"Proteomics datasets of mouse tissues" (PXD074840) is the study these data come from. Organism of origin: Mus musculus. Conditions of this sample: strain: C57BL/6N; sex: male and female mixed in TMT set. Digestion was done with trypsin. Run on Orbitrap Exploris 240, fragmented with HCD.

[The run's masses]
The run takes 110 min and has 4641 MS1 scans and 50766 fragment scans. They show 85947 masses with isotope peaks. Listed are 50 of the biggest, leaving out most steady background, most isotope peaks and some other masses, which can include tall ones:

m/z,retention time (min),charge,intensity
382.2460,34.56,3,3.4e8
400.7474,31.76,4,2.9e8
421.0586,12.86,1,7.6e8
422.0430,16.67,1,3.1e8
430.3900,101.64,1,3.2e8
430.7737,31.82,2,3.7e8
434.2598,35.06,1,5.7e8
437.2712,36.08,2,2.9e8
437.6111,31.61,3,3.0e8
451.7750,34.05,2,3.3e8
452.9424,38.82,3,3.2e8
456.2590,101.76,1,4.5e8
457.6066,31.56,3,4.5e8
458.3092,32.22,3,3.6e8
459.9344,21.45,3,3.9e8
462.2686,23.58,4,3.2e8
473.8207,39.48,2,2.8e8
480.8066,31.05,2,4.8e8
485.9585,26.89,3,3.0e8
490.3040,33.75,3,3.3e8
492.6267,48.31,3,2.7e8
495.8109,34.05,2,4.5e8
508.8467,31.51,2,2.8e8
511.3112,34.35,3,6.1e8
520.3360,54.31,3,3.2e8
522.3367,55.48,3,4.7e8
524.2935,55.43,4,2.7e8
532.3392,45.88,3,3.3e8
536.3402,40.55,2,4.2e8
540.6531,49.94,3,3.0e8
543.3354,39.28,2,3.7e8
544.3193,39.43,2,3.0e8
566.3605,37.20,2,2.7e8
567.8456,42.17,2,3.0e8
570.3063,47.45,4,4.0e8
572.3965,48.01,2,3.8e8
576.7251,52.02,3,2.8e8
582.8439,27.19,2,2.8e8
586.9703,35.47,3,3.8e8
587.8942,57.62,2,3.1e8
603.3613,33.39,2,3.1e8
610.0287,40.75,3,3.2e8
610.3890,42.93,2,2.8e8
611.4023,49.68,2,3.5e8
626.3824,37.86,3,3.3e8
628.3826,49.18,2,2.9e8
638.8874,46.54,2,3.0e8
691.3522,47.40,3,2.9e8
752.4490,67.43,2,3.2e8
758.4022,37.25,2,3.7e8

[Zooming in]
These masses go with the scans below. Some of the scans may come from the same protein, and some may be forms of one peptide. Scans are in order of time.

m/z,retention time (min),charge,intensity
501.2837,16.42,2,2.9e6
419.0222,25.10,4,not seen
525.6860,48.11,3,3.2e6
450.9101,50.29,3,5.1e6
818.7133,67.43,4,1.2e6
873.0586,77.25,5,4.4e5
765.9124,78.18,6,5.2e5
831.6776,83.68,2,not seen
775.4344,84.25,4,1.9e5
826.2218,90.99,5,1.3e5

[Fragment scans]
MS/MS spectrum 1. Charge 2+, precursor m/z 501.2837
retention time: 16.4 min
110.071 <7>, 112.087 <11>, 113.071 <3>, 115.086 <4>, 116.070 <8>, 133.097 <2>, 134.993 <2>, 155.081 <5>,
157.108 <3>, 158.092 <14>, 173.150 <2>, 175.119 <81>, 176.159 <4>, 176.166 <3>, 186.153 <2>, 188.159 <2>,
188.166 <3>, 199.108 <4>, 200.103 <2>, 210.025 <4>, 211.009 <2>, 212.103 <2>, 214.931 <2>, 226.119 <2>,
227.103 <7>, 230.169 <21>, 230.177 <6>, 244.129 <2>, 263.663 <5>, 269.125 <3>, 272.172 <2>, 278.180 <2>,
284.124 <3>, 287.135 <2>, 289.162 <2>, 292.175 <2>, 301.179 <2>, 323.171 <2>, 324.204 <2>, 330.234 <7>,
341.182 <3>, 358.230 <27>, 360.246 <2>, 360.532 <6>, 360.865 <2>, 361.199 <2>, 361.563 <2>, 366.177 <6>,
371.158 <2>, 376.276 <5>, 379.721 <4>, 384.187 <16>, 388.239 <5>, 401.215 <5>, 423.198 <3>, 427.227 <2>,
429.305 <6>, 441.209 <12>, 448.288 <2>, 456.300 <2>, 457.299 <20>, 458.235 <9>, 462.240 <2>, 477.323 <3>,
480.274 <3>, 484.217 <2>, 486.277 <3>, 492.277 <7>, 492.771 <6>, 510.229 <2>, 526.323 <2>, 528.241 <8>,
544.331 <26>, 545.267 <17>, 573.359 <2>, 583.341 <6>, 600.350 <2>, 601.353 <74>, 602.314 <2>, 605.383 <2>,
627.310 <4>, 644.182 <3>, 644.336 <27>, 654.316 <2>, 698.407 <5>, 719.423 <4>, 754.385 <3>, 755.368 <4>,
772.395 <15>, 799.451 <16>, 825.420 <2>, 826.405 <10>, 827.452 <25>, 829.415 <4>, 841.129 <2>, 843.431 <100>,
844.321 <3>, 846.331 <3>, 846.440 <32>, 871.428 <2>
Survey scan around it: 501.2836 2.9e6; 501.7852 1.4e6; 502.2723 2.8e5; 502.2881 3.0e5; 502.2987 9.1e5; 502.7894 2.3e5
Rank 1: [TMT6plex]-QVSGPER - almost certain
Source protein: Alpha-crystallin B chain (Cryab, P23927)
Identified fragments: 112.087 [imm. R-17], 155.081 [int(GP)], 157.108 [y1-18], 158.092 [y1-17], 175.119 [y1], 199.108 [int(PE-28)], 226.119 [int(VSG-18)], 227.103 [int(PE)], 230.169 [whole tag], 244.129 [int(VSG)], 284.124 [int(GPE)], 287.135 [y2-17], 330.234 [a1], 341.182 [int(VSGP)], 358.230 [b1], 371.158 [int(SGPE)], 384.187 [y3-17], 401.215 [y3], 429.305 [a2], 441.209 [y4-17], 457.299 [b2], 458.235 [y4], 492.277 [parent-18^2], 492.771 [parent-17^2], 526.323 [b3-18], 528.241 [y5-17], 544.331 [b3], 545.267 [y5], 573.359 [a4], 583.341 [b4-18], 601.353 [b4], 627.310 [y6-17], 644.336 [y6], 698.407 [b5], 799.451 [a6], 827.452 [b6]

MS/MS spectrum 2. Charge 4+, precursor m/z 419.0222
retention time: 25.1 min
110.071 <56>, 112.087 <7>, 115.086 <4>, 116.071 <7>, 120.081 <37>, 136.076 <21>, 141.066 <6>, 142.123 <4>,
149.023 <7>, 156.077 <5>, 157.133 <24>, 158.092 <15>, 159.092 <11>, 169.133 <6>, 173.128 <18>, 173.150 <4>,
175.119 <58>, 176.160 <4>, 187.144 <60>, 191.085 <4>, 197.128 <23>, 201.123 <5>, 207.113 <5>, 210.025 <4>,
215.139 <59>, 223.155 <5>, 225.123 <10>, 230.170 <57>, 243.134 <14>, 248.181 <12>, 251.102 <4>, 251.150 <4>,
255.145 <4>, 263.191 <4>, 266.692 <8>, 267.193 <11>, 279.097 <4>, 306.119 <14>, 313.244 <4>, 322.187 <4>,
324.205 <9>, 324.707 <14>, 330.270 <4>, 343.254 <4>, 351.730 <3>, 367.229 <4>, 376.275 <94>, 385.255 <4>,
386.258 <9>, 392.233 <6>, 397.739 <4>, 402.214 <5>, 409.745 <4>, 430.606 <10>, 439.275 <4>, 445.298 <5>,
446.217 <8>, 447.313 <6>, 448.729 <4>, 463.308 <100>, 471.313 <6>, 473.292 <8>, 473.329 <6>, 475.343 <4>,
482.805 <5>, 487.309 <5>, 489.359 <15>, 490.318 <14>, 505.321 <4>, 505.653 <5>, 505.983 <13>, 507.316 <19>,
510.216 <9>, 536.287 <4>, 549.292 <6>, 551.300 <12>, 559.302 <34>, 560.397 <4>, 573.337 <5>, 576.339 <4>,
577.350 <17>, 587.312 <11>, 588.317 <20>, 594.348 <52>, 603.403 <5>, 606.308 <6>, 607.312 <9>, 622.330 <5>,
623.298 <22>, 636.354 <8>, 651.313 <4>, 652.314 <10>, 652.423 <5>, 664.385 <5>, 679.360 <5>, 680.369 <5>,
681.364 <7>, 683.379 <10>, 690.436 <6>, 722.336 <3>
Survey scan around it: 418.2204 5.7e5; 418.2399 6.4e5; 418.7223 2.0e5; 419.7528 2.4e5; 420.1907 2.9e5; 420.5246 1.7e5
Rank 1: unidentified

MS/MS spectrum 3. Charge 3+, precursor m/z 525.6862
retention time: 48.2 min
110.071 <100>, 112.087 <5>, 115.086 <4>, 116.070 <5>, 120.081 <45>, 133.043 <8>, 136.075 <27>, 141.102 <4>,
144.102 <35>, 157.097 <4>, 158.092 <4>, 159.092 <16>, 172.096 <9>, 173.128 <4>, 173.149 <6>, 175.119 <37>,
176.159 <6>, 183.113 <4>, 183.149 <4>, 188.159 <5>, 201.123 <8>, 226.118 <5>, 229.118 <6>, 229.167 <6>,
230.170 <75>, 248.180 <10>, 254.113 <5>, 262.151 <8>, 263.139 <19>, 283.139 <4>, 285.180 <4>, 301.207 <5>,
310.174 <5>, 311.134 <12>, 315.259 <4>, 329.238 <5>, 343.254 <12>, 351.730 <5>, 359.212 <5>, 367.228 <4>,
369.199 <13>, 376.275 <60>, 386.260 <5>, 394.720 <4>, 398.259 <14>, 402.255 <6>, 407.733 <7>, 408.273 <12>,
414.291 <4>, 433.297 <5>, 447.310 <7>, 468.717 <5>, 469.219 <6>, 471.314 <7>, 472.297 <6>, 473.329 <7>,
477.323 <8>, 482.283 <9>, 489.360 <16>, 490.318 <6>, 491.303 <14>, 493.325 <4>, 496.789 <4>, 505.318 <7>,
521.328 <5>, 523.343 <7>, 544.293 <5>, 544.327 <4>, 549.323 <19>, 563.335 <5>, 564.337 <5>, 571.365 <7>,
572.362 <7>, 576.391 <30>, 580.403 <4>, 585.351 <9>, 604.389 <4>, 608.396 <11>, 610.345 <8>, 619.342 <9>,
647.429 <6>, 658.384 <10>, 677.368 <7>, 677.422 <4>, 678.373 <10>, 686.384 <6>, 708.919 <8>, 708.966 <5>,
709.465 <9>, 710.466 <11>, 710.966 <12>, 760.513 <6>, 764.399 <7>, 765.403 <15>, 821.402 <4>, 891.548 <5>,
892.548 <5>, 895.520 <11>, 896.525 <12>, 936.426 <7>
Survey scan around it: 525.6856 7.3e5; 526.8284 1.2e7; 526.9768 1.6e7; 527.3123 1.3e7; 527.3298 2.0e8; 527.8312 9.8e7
Rank 1: [TMT6plex]-LK[TMT6plex]DLGITK[TMT6plex] - highly likely
Source protein: Xaa-Pro aminopeptidase 3 (Xpnpep3, B7ZMP1)
Identified fragments: 230.170 [whole tag], 315.259 [a1], 343.254 [b1], 376.275 [y1], 408.273 [b3^2], 477.323 [y2], 493.325 [b5^2], 647.429 [y4], 760.513 [y5]

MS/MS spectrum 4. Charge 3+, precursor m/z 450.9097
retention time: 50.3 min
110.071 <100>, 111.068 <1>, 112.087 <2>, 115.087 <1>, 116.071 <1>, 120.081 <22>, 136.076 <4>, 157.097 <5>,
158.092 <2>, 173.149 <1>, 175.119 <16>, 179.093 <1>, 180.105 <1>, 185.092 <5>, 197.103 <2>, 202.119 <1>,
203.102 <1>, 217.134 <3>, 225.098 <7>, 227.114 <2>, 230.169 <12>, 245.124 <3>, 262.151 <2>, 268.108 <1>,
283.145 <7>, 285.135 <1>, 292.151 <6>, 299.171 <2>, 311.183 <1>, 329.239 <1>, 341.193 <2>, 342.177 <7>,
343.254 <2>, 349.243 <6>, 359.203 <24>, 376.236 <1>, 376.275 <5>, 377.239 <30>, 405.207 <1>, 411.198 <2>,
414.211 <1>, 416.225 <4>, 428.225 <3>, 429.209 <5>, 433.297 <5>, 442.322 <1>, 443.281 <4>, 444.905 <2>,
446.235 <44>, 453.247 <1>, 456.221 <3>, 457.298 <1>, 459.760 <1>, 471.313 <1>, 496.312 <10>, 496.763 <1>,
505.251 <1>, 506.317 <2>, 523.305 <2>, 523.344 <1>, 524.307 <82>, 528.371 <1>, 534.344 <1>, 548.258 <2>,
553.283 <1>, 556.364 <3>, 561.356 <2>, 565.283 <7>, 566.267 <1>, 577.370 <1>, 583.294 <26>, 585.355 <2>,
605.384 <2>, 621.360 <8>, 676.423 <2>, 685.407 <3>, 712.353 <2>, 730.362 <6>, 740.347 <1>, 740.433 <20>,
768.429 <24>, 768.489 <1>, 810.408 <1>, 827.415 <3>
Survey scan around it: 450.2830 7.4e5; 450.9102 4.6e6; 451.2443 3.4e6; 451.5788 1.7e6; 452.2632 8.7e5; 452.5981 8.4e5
Rank 1: [TMT6plex]-FFPFHSPSR - almost certain
Source protein: Alpha-crystallin B chain (Cryab, P23927)
Identified fragments: 110.071 [imm. H], 112.087 [imm. R-17], 120.081 [imm. F], 157.097 [int(SP-28)], 158.092 [y1-17], 175.119 [y1], 180.105 [y3^2], 185.092 [int(SP)], 197.103 [int(HS-28)], 225.098 [int(HS)], 230.169 [whole tag], 245.124 [y2-17], 262.151 [y2], 283.145 [y5-18^2], 285.135 [int(FH)], 292.151 [y5^2], 341.193 [y3-18], 342.177 [y3-17], 349.243 [a1], 359.203 [y3], 377.239 [b1], 405.207 [y7-18^2], 414.211 [y7^2], 428.225 [y4-18], 429.209 [y4-17], 444.905 [parent-18^3], 446.235 [y4], 453.247 [b5^2], 496.312 [a2], 496.763 [b6^2], 524.307 [b2], 565.283 [y5-18], 566.267 [y5-17], 583.294 [y5], 621.360 [b3], 712.353 [y6-18], 730.362 [y6], 740.433 [a4], 768.429 [b4], 827.415 [y7]

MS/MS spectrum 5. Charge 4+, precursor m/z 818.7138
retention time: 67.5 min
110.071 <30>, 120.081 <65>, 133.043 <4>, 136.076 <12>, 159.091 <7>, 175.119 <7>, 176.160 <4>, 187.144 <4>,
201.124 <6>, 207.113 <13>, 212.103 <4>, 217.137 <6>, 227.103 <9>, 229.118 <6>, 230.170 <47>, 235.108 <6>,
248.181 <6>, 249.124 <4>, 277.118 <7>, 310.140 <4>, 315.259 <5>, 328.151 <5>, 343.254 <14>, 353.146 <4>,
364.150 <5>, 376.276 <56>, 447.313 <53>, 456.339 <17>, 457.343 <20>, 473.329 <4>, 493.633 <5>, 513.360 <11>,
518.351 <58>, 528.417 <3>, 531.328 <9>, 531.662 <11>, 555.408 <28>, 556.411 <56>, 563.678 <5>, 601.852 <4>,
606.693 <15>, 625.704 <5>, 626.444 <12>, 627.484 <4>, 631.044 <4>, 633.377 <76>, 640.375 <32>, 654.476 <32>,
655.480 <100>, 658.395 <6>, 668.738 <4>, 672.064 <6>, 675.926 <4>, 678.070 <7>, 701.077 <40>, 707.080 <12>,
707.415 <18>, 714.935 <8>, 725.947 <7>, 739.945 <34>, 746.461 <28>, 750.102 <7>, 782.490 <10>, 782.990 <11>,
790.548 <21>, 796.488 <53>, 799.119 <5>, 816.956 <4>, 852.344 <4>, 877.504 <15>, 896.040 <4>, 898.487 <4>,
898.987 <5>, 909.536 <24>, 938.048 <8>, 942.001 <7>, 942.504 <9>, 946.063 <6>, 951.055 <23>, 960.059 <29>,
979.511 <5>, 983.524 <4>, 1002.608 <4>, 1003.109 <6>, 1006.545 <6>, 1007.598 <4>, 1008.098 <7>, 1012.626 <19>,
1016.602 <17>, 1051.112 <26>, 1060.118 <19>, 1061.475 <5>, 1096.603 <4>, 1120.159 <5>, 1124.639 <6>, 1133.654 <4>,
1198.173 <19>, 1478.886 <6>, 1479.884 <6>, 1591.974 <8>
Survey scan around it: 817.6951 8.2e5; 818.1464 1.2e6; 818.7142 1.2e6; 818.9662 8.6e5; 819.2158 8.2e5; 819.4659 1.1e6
Rank 1: [TMT6plex]-FK[TMT6plex]K[TMT6plex]EEEIPETISFEMLDAAK[TMT6plex] - almost certain
Source protein: Protein FAM162A (Fam162a, Q9D6U8)
Identified fragments: 120.081 [imm. F], 201.124 [int(IS)], 207.113 [int(SF-28)], 227.103 [int(PE)], 229.118 [int(LD)], 230.170 [whole tag], 235.108 [int(SF)], 249.124 [int(FE-28)], 277.118 [int(FE)], 310.140 [int(PET-18)], 328.151 [int(PET)], 364.150 [int(SFE)], 376.276 [y1], 447.313 [y2], 493.633 [b6^3], 518.351 [y3], 531.328 [b7^3], 531.662 [b7^3 M+1], 563.678 [b8^3], 606.693 [b9^3], 633.377 [y4], 640.375 [b10^3], 678.070 [b11^3], 707.080 [b12^3], 707.415 [b12^3 M+1], 739.945 [b6^2], 746.461 [y5], 796.488 [b7^2], 799.119 [b14^3], 877.504 [y6], 909.536 [b9^2], 951.055 [b10-18^2], 960.059 [b10^2], 1006.545 [y7], 1007.598 [b11-18^2], 1008.098 [b11-17^2], 1016.602 [b11^2], 1051.112 [b12-18^2], 1060.118 [b12^2], 1124.639 [b13-18^2], 1133.654 [b13^2], 1198.173 [b14^2], 1478.886 [b6], 1479.884 [b6 M+1], 1591.974 [b7]

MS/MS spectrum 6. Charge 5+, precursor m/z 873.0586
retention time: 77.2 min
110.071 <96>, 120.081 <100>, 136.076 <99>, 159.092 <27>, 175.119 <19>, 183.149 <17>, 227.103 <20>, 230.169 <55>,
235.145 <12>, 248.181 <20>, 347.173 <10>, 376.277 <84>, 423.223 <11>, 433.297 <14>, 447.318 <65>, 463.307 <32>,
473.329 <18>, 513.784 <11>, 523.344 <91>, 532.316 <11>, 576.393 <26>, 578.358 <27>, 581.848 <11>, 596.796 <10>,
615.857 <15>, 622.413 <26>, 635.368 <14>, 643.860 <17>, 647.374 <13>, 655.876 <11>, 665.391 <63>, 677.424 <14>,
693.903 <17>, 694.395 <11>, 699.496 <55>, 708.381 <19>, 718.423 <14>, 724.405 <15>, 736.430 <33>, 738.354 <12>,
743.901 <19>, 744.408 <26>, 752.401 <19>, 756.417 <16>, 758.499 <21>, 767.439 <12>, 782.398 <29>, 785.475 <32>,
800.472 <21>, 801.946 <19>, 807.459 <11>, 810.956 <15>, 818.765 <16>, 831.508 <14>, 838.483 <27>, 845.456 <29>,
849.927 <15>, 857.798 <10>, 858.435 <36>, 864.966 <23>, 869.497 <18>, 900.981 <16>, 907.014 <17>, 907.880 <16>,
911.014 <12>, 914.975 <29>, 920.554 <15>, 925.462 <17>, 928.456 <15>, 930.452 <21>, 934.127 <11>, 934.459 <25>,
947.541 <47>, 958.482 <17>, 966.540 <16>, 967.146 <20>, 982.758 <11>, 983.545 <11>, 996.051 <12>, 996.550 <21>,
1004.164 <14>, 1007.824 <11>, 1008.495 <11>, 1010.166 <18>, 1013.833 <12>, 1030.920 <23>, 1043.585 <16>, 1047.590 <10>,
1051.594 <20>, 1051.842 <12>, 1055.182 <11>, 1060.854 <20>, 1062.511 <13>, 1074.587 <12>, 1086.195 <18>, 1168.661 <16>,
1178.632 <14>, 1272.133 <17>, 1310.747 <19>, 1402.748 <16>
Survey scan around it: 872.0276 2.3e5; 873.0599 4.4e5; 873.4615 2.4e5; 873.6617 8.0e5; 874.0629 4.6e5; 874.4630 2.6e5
Rank 1: YGVK[TMT6plex]PHDIFEANDLFENTNHTQVQSTLLALASMAK[TMT6plex] - highly likely
Source protein: Calponin-1 (Cnn1, Q08091)
Identified fragments: 110.071 [imm. H], 120.081 [imm. F], 136.076 [imm. Y], 230.169 [whole tag], 376.277 [y1], 447.318 [y2], 513.784 [b7^2], 578.358 [y3], 643.860 [b9^2], 647.374 [y4-18], 665.391 [y4], 677.424 [b4], 708.381 [b10^2], 718.423 [y5-18], 736.430 [y5], 743.901 [b11^2], 744.408 [b11^2 M+1], 831.508 [y6-18], 849.927 [b13-17^2], 858.435 [b13^2], 914.975 [b14^2], 920.554 [y7], 934.127 [b22^3], 934.459 [b22^3 M+1], 967.146 [b23^3]

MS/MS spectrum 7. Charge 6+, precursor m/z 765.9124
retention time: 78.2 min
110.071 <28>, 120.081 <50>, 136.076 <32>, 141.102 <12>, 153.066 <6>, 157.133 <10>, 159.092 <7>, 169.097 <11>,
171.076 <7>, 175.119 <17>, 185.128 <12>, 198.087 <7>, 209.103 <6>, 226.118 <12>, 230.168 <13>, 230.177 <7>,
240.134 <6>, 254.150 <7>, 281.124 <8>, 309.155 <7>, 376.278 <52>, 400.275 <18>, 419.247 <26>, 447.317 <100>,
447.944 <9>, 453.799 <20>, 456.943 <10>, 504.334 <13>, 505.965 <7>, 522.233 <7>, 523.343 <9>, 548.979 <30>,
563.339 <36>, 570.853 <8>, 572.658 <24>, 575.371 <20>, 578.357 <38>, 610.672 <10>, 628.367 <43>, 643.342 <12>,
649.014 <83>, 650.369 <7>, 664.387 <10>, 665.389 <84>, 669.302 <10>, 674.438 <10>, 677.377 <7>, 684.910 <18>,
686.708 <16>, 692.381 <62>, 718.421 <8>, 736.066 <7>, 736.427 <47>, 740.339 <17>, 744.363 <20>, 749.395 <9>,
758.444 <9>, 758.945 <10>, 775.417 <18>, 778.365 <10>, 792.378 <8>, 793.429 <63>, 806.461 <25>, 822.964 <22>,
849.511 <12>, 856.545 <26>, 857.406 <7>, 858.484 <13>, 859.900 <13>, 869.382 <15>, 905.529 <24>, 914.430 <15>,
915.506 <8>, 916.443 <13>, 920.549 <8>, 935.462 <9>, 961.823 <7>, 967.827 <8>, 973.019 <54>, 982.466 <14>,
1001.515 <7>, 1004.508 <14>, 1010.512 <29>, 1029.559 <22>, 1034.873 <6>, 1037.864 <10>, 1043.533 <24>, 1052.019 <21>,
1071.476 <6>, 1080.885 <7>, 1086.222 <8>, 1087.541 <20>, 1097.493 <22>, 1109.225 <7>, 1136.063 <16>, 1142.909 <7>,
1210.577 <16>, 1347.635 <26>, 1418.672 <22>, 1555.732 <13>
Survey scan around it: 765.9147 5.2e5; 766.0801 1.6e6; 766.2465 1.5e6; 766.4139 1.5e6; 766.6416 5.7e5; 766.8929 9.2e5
Against scan 6, this peptide measures about 229.17 Da heavier. Shared peaks include scan 6's y1, y2, y3, y4, y5 and y7. Shifted by that mass, divided by the ion's charge: scan 6's b7^2 to 628.367, b9^2 to 758.444, b10^2 to 822.964, b11^2 to 858.484, b13^2 to 973.019.
Rank 1: [TMT6plex]-YGVK[TMT6plex]PHDIFEANDLFENTNHTQVQSTLLALASMAK[TMT6plex] - almost certain
Source protein: Calponin-1 (Cnn1, Q08091)
Identified fragments: 110.071 [imm. H], 120.081 [imm. F], 136.076 [imm. Y], 157.133 [int(LA-28)], 185.128 [int(LA)], 376.278 [y1], 419.247 [b7^3], 447.317 [y2], 453.799 [b4^2], 456.943 [b8^3], 505.965 [b9^3], 548.979 [b10^3], 570.853 [b6^2], 572.658 [b11^3], 578.357 [y3], 610.672 [b12^3], 628.367 [b7^2], 649.014 [b13^3], 665.389 [y4], 684.910 [b8^2], 686.708 [b14^3], 718.421 [y5-18], 736.427 [y5], 758.444 [b9^2], 758.945 [b9^2 M+1], 822.964 [b10^2], 849.511 [y6], 858.484 [b11^2], 915.506 [b12^2], 920.549 [y7], 967.827 [b21^3], 973.019 [b13^2], 1010.512 [b22^3], 1029.559 [b14^2], 1043.533 [b23^3], 1086.222 [b24^3]
Probable second peptide in the scan: [TMT6plex]-GIYETPAGTILYHAHLDIEAFTMDR, charge 4, m/z 766.64; its peaks: 175.119 [y1], 400.275 [b2], 522.233 [y4], 563.339 [b3], 669.302 [y5], 692.381 [b4], 740.339 [y6], 793.429 [b5], 869.382 [y7], 982.466 [y8], 1097.493 [y9], 1210.577 [y10], 1347.635 [y11], 1418.672 [y12], 1555.732 [y13]

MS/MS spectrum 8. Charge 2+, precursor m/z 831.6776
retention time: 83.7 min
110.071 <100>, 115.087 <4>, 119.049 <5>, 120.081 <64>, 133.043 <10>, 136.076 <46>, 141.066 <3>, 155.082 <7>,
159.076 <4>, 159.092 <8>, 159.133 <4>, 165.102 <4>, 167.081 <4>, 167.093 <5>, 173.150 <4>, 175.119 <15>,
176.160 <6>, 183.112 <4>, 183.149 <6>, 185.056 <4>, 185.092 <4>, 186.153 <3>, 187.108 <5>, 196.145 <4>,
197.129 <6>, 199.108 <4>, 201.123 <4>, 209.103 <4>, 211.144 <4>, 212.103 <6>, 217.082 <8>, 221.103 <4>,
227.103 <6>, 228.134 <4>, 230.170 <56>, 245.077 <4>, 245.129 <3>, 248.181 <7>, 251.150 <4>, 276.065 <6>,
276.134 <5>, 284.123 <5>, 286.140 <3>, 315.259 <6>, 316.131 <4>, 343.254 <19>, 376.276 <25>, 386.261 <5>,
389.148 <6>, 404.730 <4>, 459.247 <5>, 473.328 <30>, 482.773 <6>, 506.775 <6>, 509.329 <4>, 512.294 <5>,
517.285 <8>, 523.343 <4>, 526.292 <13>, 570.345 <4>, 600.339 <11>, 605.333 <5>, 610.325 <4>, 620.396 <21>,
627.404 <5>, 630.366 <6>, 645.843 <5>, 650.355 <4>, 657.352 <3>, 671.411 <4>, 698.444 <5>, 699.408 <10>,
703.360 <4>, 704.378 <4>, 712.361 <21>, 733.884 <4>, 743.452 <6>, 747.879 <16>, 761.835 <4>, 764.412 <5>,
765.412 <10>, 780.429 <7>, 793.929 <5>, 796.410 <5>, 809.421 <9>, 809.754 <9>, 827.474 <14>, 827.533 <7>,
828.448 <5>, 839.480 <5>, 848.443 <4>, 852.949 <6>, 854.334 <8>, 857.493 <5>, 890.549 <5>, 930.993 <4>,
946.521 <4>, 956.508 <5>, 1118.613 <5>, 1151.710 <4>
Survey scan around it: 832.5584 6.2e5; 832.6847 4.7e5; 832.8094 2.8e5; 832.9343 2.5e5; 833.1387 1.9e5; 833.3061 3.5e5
Rank 1: none found

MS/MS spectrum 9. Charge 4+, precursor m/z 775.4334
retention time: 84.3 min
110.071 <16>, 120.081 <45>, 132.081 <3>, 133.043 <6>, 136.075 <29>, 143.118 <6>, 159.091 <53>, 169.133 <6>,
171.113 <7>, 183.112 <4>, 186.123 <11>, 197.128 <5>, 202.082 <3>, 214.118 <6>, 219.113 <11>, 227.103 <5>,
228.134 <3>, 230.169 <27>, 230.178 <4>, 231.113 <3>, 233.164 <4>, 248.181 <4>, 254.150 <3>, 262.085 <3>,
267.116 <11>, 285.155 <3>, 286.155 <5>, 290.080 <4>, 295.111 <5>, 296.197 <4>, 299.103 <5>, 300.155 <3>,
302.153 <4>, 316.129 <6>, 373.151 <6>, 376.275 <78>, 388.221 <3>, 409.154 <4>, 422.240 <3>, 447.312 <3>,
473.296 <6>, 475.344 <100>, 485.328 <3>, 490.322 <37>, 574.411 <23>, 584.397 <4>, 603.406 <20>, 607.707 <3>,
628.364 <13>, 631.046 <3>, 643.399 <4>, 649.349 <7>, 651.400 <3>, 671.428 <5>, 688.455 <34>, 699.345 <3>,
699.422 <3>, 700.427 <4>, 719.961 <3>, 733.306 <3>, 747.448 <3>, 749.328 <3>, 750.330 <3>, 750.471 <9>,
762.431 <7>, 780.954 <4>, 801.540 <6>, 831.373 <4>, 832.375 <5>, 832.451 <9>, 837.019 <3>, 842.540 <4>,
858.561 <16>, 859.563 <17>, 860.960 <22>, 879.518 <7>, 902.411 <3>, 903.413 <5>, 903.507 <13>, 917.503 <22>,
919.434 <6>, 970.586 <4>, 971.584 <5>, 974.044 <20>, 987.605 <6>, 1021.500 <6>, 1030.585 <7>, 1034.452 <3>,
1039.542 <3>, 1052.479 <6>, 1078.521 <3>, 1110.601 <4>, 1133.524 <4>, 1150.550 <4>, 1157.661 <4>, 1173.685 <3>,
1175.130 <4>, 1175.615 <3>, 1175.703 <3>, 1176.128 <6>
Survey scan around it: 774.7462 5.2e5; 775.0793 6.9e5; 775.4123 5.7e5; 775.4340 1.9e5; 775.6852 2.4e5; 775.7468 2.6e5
Rank 1: [TMT6plex]-IGNNFMDGLK[TMT6plex]DGIILC[Carbamidomethyl]EFINK[TMT6plex] - almost certain
Source protein: Calponin-1 (Cnn1, Q08091)
Identified fragments: 120.081 [imm. F], 133.043 [imm. C(cam)], 230.169 [whole tag], 376.275 [y1], 473.296 [y2-17], 490.322 [y2], 603.406 [y3], 628.364 [b4], 643.399 [int(DGLK[TMT6plex])], 750.471 [y4], 832.451 [b11^2], 860.960 [b12^2], 879.518 [y5], 917.503 [b13^2], 974.044 [b14^2], 1021.500 [b7], 1030.585 [b15^2], 1039.542 [y6], 1078.521 [b8], 1110.601 [b16^2], 1175.130 [b17^2]

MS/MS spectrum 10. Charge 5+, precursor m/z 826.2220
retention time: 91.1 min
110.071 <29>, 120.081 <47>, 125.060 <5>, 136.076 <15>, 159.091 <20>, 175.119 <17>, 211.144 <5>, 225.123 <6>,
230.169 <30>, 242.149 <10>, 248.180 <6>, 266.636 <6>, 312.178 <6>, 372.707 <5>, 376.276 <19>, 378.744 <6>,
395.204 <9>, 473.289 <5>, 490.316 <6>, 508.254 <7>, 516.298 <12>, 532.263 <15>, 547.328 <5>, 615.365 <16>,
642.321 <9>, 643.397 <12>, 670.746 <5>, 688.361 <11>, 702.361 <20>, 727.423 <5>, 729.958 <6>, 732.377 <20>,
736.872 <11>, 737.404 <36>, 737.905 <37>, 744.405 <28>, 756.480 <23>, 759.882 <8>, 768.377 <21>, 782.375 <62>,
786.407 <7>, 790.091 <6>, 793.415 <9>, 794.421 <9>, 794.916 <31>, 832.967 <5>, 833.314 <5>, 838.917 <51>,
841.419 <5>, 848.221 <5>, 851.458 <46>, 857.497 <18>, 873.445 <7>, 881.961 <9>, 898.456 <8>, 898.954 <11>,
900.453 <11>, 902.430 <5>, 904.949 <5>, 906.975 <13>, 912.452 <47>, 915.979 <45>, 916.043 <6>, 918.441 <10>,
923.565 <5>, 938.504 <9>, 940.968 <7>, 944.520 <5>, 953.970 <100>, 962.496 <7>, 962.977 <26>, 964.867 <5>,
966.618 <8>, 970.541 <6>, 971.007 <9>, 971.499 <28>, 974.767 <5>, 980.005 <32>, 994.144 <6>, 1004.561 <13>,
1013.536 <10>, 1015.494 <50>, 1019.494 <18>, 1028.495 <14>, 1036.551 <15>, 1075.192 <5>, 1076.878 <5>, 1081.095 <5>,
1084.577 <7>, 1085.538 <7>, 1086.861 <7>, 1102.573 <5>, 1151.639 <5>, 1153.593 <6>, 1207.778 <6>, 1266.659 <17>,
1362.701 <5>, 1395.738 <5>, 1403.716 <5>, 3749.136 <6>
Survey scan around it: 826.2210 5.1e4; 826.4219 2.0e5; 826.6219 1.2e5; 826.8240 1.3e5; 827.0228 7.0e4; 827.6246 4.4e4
Rank 1: [TMT6plex]-AAGSVELFFDHC[Carbamidomethyl]LFTMLQELDK[TMT6plex]TPGESLHGYR - almost certain
Source protein: Transmembrane protein 214 (Tmem214, Q8BM55)
Identified fragments: 110.071 [imm. H], 120.081 [imm. F], 136.076 [imm. Y], 175.119 [y1], 230.169 [whole tag], 242.149 [int(LQ)], 266.636 [y4^2], 395.204 [y3], 473.289 [int(DK[TMT6plex])], 508.254 [y9^2], 516.298 [b4], 532.263 [y4], 615.365 [b5], 702.361 [b11^2], 732.377 [y6], 737.404 [y11^2], 737.905 [y11^2 M+1], 744.405 [b6], 782.375 [b12^2], 786.407 [y12-17^2], 794.916 [y12^2], 838.917 [b13^2], 851.458 [y13^2], 857.497 [b7], 906.975 [y14-18^2], 912.452 [b14^2], 915.979 [y14^2], 918.441 [y8], 953.970 [b15-18^2], 962.977 [b15^2], 971.007 [y15-18^2], 971.499 [y15-17^2], 980.005 [y15^2], 1004.561 [b8], 1015.494 [y9], 1019.494 [b16-18^2], 1028.495 [b16^2], 1036.551 [y16^2], 1266.659 [b10], 1403.716 [b11]

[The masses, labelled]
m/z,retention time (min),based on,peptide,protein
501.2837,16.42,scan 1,[TMT6plex]-QVSGPER,Cryab
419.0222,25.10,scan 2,unknown,-
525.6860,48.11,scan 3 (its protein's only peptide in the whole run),[TMT6plex]-LK[TMT6plex]DLGITK[TMT6plex],Xpnpep3 (rests on one peptide)
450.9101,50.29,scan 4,[TMT6plex]-FFPFHSPSR,Cryab
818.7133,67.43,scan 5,[TMT6plex]-FK[TMT6plex]K[TMT6plex]EEEIPETISFEMLDAAK[TMT6plex],Fam162a
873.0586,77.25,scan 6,YGVK[TMT6plex]PHDIFEANDLFENTNHTQVQSTLLALASMAK[TMT6plex],Cnn1
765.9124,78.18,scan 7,[TMT6plex]-YGVK[TMT6plex]PHDIFEANDLFENTNHTQVQSTLLALASMAK[TMT6plex],Cnn1
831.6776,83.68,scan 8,unknown,-
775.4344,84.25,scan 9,[TMT6plex]-IGNNFMDGLK[TMT6plex]DGIILC[Carbamidomethyl]EFINK[TMT6plex],Cnn1
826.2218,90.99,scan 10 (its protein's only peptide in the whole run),[TMT6plex]-AAGSVELFFDHC[Carbamidomethyl]LFTMLQELDK[TMT6plex]TPGESLHGYR,Tmem214 (rests on one peptide)

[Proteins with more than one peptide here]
- Scans 1 and 4: 2 peptides of Alpha-crystallin B chain (Cryab, P23927). These scans cover residues 14-22 and 151-157 of its 175 residues.
- Scans 6, 7 and 9: 2 peptides of Calponin-1 (Cnn1, Q08091). These scans cover residues 46-66 and 98-132 of its 297 residues.